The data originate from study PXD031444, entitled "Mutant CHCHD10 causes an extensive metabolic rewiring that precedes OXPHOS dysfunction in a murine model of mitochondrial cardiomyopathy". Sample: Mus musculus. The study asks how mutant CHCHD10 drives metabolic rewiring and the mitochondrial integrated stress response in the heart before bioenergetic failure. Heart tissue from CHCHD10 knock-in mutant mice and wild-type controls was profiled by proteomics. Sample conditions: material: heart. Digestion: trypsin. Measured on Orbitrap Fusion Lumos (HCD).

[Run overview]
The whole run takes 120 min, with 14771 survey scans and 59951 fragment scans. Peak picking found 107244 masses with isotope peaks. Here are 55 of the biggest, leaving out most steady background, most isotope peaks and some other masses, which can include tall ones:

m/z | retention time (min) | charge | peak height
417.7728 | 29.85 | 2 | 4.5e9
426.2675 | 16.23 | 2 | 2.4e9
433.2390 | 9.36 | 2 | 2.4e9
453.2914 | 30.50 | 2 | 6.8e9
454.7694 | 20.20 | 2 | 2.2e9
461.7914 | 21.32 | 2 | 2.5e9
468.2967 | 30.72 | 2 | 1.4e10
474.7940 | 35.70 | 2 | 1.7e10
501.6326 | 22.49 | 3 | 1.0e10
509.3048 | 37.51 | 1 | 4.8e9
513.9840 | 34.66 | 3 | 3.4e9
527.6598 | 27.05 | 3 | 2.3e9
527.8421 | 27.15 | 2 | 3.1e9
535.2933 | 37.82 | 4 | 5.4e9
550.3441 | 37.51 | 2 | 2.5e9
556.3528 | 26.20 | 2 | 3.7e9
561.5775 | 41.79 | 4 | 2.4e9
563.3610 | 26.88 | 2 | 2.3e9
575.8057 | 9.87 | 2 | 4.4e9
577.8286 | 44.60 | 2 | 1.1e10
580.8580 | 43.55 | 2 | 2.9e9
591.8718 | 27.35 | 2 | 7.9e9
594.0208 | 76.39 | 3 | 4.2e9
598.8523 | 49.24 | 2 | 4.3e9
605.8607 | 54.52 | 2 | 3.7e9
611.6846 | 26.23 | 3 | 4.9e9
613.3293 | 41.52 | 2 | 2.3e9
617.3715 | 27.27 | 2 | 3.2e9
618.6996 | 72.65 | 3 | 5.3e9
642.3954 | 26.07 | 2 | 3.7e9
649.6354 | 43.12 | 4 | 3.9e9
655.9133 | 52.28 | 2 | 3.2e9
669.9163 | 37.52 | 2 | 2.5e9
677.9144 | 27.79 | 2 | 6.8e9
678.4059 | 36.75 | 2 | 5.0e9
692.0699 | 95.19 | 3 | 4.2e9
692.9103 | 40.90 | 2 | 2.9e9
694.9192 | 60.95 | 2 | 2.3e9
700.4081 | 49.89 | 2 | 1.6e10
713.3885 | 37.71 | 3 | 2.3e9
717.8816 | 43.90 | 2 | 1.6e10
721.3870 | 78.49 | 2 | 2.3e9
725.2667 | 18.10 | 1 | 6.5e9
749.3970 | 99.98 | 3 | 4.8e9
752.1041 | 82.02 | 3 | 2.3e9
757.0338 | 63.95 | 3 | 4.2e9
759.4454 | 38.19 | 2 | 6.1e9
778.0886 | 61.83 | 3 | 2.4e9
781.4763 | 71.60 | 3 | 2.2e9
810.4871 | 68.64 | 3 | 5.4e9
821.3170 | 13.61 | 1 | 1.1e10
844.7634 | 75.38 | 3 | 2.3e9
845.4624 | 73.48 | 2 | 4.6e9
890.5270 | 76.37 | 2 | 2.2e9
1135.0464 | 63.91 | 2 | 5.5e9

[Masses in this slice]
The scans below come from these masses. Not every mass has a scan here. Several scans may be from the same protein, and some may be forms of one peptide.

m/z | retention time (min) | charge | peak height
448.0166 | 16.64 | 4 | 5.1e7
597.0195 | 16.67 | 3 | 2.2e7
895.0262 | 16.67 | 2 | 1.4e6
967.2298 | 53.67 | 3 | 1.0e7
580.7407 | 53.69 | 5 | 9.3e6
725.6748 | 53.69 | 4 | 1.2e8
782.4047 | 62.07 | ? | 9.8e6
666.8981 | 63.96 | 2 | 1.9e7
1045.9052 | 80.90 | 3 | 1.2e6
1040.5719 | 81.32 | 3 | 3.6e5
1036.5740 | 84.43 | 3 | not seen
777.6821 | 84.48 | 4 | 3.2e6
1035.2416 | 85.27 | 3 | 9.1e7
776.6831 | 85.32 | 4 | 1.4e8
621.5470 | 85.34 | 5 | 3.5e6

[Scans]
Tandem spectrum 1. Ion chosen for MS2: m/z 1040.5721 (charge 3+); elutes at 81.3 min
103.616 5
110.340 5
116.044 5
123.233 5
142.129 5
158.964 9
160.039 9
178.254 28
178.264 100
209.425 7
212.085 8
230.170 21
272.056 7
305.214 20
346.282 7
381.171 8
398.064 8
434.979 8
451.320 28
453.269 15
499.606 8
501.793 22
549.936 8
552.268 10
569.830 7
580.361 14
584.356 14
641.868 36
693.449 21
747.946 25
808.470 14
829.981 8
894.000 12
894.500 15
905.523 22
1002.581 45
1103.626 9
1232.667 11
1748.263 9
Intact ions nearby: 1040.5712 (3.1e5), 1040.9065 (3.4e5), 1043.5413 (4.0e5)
Matches:
  [TMTpro]-W[Oxidation]LK[TMTpro]DDVLYETETPPDLEK[TMTpro] (prob. 70%)
Peak labels:
y1: 451.320
y2: 580.361
y3: 693.449
y4: 808.470
y5: 905.523
y5(2+): 453.269
y6: 1002.581
y6(2+): 501.793
y7: 1103.626
y8: 1232.667
b4(2+): 584.356
b5(2+): 641.868
b7(2+): 747.946
b9(2+): 894.000
internal PPDLE: 552.268
whole tag: 305.214
b9(2+) M+1: 894.500

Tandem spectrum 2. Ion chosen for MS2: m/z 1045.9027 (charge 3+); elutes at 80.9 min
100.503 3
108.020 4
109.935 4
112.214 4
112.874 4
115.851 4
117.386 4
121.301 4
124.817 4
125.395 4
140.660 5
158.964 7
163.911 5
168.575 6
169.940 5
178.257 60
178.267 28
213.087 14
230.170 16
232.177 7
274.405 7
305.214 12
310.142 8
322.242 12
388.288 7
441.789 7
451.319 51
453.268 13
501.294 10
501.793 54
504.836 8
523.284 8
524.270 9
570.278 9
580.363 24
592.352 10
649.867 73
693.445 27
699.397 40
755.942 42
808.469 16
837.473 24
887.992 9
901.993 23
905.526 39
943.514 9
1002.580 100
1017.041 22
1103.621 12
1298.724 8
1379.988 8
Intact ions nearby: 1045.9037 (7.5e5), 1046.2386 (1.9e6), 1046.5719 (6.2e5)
Matches:
  [TMTpro]-W[Dioxidation]LK[TMTpro]DDVLYETETPPDLEK[TMTpro] (prob. 90%)
Peak labels:
y1: 451.319
y2: 580.363
y3: 693.445
y4: 808.469
y5: 905.526
y5(2+): 453.268
y6: 1002.580
y6(2+): 501.793
y7: 1103.621
b1: 523.284
b4(2+): 592.352
b5: 1298.724
b5(2+): 649.867
b6(2+): 699.397
b7(2+): 755.942
b8(2+): 837.473
b9(2+): 901.993
b11(2+): 1017.041
b10-H2O(2+): 943.514
internal PD: 213.087
internal PPD: 310.142
whole tag: 305.214

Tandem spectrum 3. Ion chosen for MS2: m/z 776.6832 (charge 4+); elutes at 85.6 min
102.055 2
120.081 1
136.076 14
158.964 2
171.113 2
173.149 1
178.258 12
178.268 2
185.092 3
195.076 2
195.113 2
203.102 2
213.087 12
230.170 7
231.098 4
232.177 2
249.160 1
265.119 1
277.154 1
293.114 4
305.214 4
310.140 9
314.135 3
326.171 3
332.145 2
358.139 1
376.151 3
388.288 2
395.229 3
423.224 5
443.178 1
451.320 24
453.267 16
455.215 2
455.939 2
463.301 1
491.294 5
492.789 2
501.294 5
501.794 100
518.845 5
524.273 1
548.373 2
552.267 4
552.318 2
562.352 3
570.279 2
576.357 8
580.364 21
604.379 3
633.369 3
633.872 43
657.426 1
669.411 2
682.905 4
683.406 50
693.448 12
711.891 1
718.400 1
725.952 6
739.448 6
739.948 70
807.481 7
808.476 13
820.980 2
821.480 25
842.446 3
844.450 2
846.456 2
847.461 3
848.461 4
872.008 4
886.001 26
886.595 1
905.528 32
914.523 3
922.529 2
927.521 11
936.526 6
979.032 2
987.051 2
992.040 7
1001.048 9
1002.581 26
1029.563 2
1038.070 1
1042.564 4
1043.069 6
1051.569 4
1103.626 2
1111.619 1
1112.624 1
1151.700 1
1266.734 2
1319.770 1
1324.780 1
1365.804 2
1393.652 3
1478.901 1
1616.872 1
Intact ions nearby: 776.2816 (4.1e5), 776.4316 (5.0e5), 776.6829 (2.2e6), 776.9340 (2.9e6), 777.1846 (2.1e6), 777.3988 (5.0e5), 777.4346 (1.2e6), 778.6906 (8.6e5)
Relative to scan 2, the neutral mass is about 31.98 Da lighter. Shared peaks include that scan's y2, y3, y4, y5, y5(2+), y6, y6(2+) and y7. Moved by the same mass, divided by the ion's charge: that scan's b1 to 491.294, b4(2+) to 576.357, b5 to 1266.734, b5(2+) to 633.872, b6(2+) to 683.406.
Matches:
  [TMTpro]-WLK[TMTpro]DDVLYETETPPDLEK[TMTpro] (prob. 99%)
Peak labels:
y1: 451.320
y2: 580.364
y3: 693.448
y4: 808.476
y5: 905.528
y5(2+): 453.267
y6: 1002.581
y6(2+): 501.794
y7: 1103.626
y7(2+): 552.318
b1: 491.294
b2: 604.379
b3(2+): 518.845
b4: 1151.700
b4(2+): 576.357
b5: 1266.734
b5(2+): 633.872
b6: 1365.804
b6(2+): 683.406
b7: 1478.901
b7(2+): 739.948
b8(2+): 821.480
b9(2+): 886.001
b10(2+): 936.526
b11(2+): 1001.048
b12(2+): 1051.569
y2-H2O: 562.352
y6-H2O(2+): 492.789
b10-H2O(2+): 927.521
b11-H2O(2+): 992.040
b12-H2O(2+): 1042.564
a1: 463.301
internal PD-CO: 185.092
internal PP: 195.113
internal ET-CO: 203.102
internal PD: 213.087
internal ET: 231.098
internal LY-CO: 249.160
internal YE-CO: 265.119
internal LY: 277.154
internal YE: 293.114
internal PPD: 310.140
internal TET-H2O: 314.135
internal PDL: 326.171
internal TET: 332.145
internal PPDL: 423.224
internal PDLE: 455.215
internal PPDLE: 552.267
immonium E: 102.055
immonium Y: 136.076
whole tag: 305.214
b12-H2O(2+) M+1: 1043.069

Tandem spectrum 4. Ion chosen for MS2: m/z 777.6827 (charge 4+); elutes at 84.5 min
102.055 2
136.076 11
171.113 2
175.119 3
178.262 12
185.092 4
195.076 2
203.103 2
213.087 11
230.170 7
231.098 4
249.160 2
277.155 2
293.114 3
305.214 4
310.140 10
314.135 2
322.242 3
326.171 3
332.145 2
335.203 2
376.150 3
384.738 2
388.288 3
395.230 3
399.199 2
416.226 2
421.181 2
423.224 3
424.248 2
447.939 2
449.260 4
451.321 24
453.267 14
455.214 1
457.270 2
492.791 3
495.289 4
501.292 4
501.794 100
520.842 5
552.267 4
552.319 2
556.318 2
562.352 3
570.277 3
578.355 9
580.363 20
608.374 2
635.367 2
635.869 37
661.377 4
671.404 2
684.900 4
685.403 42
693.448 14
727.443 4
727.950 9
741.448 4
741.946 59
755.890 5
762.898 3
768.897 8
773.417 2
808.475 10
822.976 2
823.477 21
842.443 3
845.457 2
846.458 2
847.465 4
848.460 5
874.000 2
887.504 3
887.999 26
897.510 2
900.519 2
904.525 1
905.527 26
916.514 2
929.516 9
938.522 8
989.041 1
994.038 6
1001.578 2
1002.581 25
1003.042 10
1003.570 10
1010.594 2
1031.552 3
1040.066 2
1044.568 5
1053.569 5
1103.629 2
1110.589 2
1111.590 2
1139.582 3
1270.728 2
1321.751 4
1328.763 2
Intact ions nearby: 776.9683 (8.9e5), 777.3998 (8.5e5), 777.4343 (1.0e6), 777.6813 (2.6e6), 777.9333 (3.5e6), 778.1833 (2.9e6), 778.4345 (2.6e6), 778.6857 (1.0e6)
Against scan 3, this peptide measures about 4.00 Da heavier. Shared peaks include scan 3's y3, y4, y5, y5(2+), y6, y6(2+), y7 and y7(2+). Shifted by that mass, divided by the ion's charge: scan 3's b1 to 495.289, b2 to 608.374, b3(2+) to 520.842, b4(2+) to 578.355, b5 to 1270.728.
Matches:
  [TMTpro]-W[Trp->Kynurenin]LK[TMTpro]DDVLYETETPPDLEK[TMTpro] (prob. 90%)
Peak labels:
y1: 451.321
y2: 580.363
y3: 693.448
y4: 808.475
y5: 905.527
y5(2+): 453.267
y6: 1002.581
y6(2+): 501.794
y7: 1103.629
y7(2+): 552.319
b1: 495.289
b2: 608.374
b3(2+): 520.842
b4(2+): 578.355
b5: 1270.728
b5(2+): 635.869
b6(2+): 685.403
b7(2+): 741.946
b8(2+): 823.477
b9(2+): 887.999
b10(2+): 938.522
b11(2+): 1003.042
b12(2+): 1053.569
y2-H2O: 562.352
y6-H2O(2+): 492.791
b10-H2O(2+): 929.516
b11-H2O(2+): 994.038
b12-H2O(2+): 1044.568
precursor-NH3(4+): 773.417
internal PD-CO: 185.092
internal ET-CO: 203.103
internal PD: 213.087
internal ET: 231.098
internal LY-CO: 249.160
internal LY: 277.155
internal YE: 293.114
internal PPD: 310.140
internal TET-H2O: 314.135
internal PDL: 326.171
internal TET: 332.145
internal PPDL: 423.224
internal PDLE: 455.214
internal PPDLE: 552.267
immonium E: 102.055
immonium Y: 136.076
whole tag: 305.214

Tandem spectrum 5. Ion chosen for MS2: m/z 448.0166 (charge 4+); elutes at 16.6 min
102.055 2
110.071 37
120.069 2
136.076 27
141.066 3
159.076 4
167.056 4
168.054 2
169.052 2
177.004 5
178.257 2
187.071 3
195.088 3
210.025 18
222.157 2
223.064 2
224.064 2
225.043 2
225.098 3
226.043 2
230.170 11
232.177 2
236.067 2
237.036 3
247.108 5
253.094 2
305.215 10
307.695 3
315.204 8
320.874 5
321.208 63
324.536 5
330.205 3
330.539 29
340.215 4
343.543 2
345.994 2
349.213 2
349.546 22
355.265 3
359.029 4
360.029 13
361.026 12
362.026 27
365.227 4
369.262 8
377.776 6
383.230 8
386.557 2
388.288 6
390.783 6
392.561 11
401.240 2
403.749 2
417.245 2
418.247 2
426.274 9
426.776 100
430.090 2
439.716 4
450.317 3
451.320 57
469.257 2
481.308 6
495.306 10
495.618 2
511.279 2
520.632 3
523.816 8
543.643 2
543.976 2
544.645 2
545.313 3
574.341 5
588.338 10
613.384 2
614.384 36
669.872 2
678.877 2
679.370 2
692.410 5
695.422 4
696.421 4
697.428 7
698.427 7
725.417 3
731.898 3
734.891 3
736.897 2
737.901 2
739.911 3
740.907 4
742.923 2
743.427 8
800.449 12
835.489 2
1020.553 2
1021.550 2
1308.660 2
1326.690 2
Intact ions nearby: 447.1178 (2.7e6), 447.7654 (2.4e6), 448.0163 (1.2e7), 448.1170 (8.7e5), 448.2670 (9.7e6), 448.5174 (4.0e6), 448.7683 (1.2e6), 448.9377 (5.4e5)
Matches:
  [TMTpro]-K[TMTpro]DHGEYK[TMTpro] (prob. 99%)
Peak labels:
y1: 451.320
y2: 614.384
y2(2+): 307.695
y3: 743.427
y4: 800.449
y5(2+): 469.257
b1(2+): 369.262
b2(2+): 426.776
b3(2+): 495.306
b3(3+): 330.539
b4(2+): 523.816
b4(3+): 349.546
b5(2+): 588.338
b5(3+): 392.561
b6(2+): 669.872
y3-H2O: 725.417
internal GE-CO: 159.076
internal GE: 187.071
internal HG: 195.088
internal DH-CO: 225.098
internal DH: 253.094
immonium E: 102.055
immonium H: 110.071
immonium Y: 136.076
whole tag: 305.215

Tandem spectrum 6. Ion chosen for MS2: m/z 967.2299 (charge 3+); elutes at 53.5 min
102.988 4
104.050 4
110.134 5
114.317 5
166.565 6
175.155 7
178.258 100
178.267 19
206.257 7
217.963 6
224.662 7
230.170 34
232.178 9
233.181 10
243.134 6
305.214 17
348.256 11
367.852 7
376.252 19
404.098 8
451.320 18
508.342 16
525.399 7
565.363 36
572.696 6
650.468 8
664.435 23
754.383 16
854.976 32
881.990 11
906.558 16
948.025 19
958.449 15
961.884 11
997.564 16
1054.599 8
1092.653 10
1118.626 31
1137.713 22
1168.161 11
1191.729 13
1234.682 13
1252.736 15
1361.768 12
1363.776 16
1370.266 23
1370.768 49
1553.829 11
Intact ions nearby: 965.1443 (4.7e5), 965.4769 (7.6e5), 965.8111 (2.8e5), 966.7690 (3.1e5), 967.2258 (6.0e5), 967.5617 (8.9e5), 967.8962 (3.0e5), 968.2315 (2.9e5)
Matches:
  [TMTpro]-ATLK[TMTpro]DDRGQDVSVLEVGGK[TMTpro] (prob. 99%)
Peak labels:
y1: 451.320
y2: 508.342
y3: 565.363
y4: 664.435
y6: 906.558
y8: 1092.653
y9: 1191.729
y14(2+): 881.990
b1: 376.252
b5: 1137.713
b6: 1252.736
b10(2+): 854.976
b12(2+): 948.025
b13(2+): 997.564
b15(2+): 1118.626
b16(2+): 1168.161
a1: 348.256
internal LE: 243.134
whole tag: 305.214

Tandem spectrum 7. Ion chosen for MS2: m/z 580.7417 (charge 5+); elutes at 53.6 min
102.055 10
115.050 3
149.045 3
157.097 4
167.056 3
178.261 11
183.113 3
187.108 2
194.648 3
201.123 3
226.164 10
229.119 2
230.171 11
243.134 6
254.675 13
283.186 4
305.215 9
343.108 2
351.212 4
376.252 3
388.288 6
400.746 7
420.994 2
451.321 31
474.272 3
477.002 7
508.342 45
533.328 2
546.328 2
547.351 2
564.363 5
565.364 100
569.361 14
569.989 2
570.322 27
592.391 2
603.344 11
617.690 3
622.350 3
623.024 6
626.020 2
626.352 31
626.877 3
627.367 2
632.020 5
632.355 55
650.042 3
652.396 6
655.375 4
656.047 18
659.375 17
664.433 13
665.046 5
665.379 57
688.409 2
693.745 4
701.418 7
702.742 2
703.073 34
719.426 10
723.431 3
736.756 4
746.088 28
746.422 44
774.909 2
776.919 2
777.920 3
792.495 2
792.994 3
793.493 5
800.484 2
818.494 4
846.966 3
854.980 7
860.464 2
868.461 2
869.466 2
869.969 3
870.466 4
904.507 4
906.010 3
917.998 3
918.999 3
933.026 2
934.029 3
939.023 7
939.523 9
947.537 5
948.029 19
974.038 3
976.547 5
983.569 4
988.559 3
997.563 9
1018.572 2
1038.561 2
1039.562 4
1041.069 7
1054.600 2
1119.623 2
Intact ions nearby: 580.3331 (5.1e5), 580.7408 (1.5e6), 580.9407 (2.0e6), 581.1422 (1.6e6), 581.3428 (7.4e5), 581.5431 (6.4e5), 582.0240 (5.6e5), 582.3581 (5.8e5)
Same neutral mass as scan 6, at another charge and at about the same time. Shared peaks include that scan's b1, b10(2+), b12(2+), b13(2+), y1, y2, y3 and y4.
Matches:
  [TMTpro]-ATLK[TMTpro]DDRGQDVSVLEVGGK[TMTpro] (prob. 99%)
Peak labels:
y1: 451.321
y1(2+): 226.164
y2: 508.342
y2(2+): 254.675
y3: 565.364
y3(2+): 283.186
y4: 664.433
y12(2+): 746.422
b1: 376.252
b5(2+): 569.361
b6(2+): 626.877
b10(2+): 854.980
b10(3+): 570.322
b11(2+): 904.507
b11(3+): 603.344
b12(2+): 948.029
b12(3+): 632.355
b13(2+): 997.563
b13(3+): 665.379
b14(3+): 703.073
b15(3+): 746.088
y3-H2O: 547.351
b12-H2O(2+): 939.023
b12-NH3(2+): 939.523
b13-H2O(2+): 988.559
internal GG: 115.050
internal VG: 157.097
internal VS: 187.108
internal EV-CO: 201.123
internal EV: 229.119
internal LE: 243.134
immonium E: 102.055
whole tag: 305.215

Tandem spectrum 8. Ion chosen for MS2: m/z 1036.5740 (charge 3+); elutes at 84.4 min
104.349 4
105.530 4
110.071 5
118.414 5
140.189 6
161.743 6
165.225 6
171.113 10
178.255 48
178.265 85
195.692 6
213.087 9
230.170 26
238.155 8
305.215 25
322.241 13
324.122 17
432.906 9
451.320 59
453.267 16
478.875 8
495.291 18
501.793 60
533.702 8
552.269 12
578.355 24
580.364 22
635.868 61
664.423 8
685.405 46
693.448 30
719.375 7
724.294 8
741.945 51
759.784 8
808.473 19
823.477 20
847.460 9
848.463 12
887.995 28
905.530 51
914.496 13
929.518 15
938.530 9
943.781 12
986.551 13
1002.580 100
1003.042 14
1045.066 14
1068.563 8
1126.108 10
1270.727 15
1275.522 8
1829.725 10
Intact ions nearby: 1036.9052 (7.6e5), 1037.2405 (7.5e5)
Same neutral mass as scan 4, at another charge and at about the same time. Recurring here: that scan's y1, y2, y3, y4, y5, y5(2+), y6 and y6(2+).
Matches:
  [TMTpro]-W[Trp->Kynurenin]LK[TMTpro]DDVLYETETPPDLEK[TMTpro] (prob. 90%)
Peak labels:
y1: 451.320
y2: 580.364
y3: 693.448
y4: 808.473
y5: 905.530
y5(2+): 453.267
y6: 1002.580
y6(2+): 501.793
b1: 495.291
b4(2+): 578.355
b5: 1270.727
b5(2+): 635.868
b6(2+): 685.405
b7(2+): 741.945
b8(2+): 823.477
b9(2+): 887.995
b10(2+): 938.530
b11(2+): 1003.042
b10-H2O(2+): 929.518
internal PD: 213.087
internal PPDLE: 552.269
whole tag: 305.215

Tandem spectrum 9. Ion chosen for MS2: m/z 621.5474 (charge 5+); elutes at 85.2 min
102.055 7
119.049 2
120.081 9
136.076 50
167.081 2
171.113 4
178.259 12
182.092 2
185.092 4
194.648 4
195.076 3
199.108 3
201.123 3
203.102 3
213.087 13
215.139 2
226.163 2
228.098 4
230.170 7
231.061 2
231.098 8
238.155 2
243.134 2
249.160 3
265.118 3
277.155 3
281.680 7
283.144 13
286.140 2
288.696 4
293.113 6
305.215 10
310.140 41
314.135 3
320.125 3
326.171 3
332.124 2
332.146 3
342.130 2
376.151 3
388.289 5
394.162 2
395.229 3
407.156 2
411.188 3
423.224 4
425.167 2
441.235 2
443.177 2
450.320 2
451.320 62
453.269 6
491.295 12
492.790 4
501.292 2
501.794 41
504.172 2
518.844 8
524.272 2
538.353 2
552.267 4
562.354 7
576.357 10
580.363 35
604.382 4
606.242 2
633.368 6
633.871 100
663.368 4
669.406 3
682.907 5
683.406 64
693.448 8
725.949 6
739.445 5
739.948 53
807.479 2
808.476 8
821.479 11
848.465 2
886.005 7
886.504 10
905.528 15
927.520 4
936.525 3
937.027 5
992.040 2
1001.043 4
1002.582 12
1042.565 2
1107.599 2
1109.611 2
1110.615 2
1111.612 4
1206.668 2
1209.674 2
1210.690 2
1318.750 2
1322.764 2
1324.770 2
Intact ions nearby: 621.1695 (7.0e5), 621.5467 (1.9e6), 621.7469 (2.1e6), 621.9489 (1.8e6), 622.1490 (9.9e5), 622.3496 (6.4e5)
Same neutral mass as scan 3, at another charge and at about the same time. The peaks in common include that scan's y1, y2, y3, y4, y5, y5(2+), y6 and y6(2+).
Matches:
  [TMTpro]-WLK[TMTpro]DDVLYETETPPDLEK[TMTpro] (prob. 99%)
Peak labels:
y1: 451.320
y1(2+): 226.163
y2: 580.363
y3: 693.448
y4: 808.476
y5: 905.528
y5(2+): 453.269
y6: 1002.582
y6(2+): 501.794
b1: 491.295
b2: 604.382
b3(2+): 518.844
b4(2+): 576.357
b5(2+): 633.871
b6(2+): 683.406
b7(2+): 739.948
b8(2+): 821.479
b9(2+): 886.005
b10(2+): 936.525
b11(2+): 1001.043
y2-H2O: 562.354
y2-H2O(2+): 281.680
y6-H2O(2+): 492.790
b10-H2O(2+): 927.520
b11-H2O(2+): 992.040
b12-H2O(2+): 1042.565
internal TP-CO: 171.113
internal PD-CO: 185.092
internal TP: 199.108
internal ET-CO: 203.102
internal PD: 213.087
internal LE-CO: 215.139
internal DD: 231.061
internal ET: 231.098
internal LE: 243.134
internal LY-CO: 249.160
internal YE-CO: 265.118
internal LY: 277.155
internal YE: 293.113
internal PPD: 310.140
internal TET-H2O: 314.135
internal PDL: 326.171
internal TET: 332.146
internal YET-H2O: 376.151
internal YET: 394.162
internal TPPD: 411.188
internal PPDL: 423.224
internal PPDLE: 552.267
internal K[TMTpro]DD: 663.368
immonium E: 102.055
immonium Y: 136.076
whole tag: 305.215
b9(2+) M+1: 886.504
b10(2+) M+1: 937.027

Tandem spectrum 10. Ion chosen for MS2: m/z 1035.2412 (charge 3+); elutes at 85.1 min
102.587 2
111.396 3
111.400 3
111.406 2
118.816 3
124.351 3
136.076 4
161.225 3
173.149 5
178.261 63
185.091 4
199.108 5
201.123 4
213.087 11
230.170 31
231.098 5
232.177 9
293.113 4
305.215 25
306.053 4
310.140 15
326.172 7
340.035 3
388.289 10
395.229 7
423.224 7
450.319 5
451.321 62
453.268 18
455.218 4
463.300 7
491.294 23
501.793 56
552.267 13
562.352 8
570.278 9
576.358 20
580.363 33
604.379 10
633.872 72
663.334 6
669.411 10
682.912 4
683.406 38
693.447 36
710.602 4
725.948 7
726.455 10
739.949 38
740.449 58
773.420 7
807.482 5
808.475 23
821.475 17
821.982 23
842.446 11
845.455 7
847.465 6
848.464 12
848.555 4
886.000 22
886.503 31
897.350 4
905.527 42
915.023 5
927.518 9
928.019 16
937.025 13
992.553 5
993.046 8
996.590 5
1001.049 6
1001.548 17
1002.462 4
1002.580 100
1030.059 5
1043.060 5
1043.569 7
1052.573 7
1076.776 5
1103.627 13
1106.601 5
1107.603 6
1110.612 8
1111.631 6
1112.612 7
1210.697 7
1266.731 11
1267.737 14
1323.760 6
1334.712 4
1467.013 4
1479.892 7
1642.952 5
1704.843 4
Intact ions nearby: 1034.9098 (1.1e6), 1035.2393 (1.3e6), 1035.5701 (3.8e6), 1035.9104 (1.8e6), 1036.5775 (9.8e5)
Same neutral mass as scan 9, in a different charge state and at about the same time. The peaks in common include scan 9's y1, y2, y3, y4, y5, y5(2+), y6 and y6(2+).
Matches:
  [TMTpro]-WLK[TMTpro]DDVLYETETPPDLEK[TMTpro] (prob. 99%)
Peak labels:
y1: 451.321
y2: 580.363
y3: 693.447
y4: 808.475
y5: 905.527
y5(2+): 453.268
y6: 1002.580
y6(2+): 501.793
y7: 1103.627
b1: 491.294
b2: 604.379
b4(2+): 576.358
b5: 1266.731
b5(2+): 633.872
b6(2+): 683.406
b7(2+): 739.949
b8(2+): 821.475
b9(2+): 886.000
b11(2+): 1001.049
y2-H2O: 562.352
b10-H2O(2+): 927.518
b10-NH3(2+): 928.019
b12-NH3(2+): 1043.060
a1: 463.300
internal PD-CO: 185.091
internal TP: 199.108
internal PD: 213.087
internal ET: 231.098
internal YE: 293.113
internal PPD: 310.140
internal PDL: 326.172
internal PPDL: 423.224
internal PPDLE: 552.267
immonium Y: 136.076
whole tag: 305.215
b7(2+) M+1: 740.449
b8(2+) M+1: 821.982
b9(2+) M+1: 886.503
b12-NH3(2+) M+1: 1043.569
b5 M+1: 1267.737

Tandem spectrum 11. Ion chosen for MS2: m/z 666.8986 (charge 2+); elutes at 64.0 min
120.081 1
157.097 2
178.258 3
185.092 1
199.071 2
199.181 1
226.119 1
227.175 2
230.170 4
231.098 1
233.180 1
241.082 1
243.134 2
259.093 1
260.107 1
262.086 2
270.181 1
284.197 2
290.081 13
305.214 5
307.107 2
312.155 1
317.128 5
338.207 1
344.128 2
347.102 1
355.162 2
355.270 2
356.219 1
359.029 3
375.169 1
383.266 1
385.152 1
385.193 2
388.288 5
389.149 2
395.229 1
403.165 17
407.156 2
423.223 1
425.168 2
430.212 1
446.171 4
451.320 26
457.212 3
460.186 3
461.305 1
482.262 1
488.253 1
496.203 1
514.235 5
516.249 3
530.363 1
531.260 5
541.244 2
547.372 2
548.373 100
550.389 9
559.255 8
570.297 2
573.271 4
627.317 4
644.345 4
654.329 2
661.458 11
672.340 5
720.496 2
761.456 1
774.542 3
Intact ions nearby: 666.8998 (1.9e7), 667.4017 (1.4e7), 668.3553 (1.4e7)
Matches:
  GVC[Carbamidomethyl]ELLIPK[TMTpro] (prob. 99%)
Peak labels:
y1: 451.320
y2: 548.373
y3: 661.458
y4: 774.542
b2: 157.097
b3: 317.128
b4: 446.171
b5: 559.255
b6: 672.340
y2-H2O: 530.363
b5-H2O: 541.244
b6-H2O: 654.329
a5: 531.260
a6: 644.345
internal LL-CO: 199.181
internal LL: 227.175
internal EL: 243.134
internal VC[Carbamidomethyl]: 260.107
internal C[Carbamidomethyl]E-CO: 262.086
internal C[Carbamidomethyl]E: 290.081
internal ELL-H2O: 338.207
internal ELL: 356.219
internal C[Carbamidomethyl]EL-H2O: 385.152
internal VC[Carbamidomethyl]E: 389.149
internal C[Carbamidomethyl]EL: 403.165
internal C[Carbamidomethyl]ELL: 516.249
whole tag: 305.214

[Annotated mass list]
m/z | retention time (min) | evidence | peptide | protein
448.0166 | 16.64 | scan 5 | [TMTpro]-K[TMTpro]DHGEYK[TMTpro] | Myom2
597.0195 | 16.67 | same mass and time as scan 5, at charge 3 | [TMTpro]-K[TMTpro]DHGEYK[TMTpro] | Myom2
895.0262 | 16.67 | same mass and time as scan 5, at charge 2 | [TMTpro]-K[TMTpro]DHGEYK[TMTpro] | Myom2
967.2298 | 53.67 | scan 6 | [TMTpro]-ATLK[TMTpro]DDRGQDVSVLEVGGK[TMTpro] | Myom2
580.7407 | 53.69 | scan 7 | [TMTpro]-ATLK[TMTpro]DDRGQDVSVLEVGGK[TMTpro] | Myom2
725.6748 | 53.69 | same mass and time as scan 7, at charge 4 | [TMTpro]-ATLK[TMTpro]DDRGQDVSVLEVGGK[TMTpro] | Myom2
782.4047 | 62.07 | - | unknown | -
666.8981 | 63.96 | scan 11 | GVC[Carbamidomethyl]ELLIPK[TMTpro] | Myom2
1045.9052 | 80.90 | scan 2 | [TMTpro]-W[Dioxidation]LK[TMTpro]DDVLYETETPPDLEK[TMTpro] | Myom2
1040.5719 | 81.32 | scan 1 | [TMTpro]-W[Oxidation]LK[TMTpro]DDVLYETETPPDLEK[TMTpro] (uncertain) | Myom2, if the peptide is right
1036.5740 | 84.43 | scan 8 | [TMTpro]-W[Trp->Kynurenin]LK[TMTpro]DDVLYETETPPDLEK[TMTpro] | Myom2
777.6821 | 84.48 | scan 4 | [TMTpro]-W[Trp->Kynurenin]LK[TMTpro]DDVLYETETPPDLEK[TMTpro] | Myom2
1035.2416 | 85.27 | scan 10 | [TMTpro]-WLK[TMTpro]DDVLYETETPPDLEK[TMTpro] | Myom2
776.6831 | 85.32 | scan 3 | [TMTpro]-WLK[TMTpro]DDVLYETETPPDLEK[TMTpro] | Myom2
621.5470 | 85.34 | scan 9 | [TMTpro]-WLK[TMTpro]DDVLYETETPPDLEK[TMTpro] | Myom2

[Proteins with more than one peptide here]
- Scans 2, 3, 4, 5, 6, 7, 8, 9, 10 and 11: 4 peptides of Myomesin 2 (Myom2, Q14BI5). These scans cover residues 1163-1189 and 1193-1218 of its 1463 residues. Scan 1 may belong here too.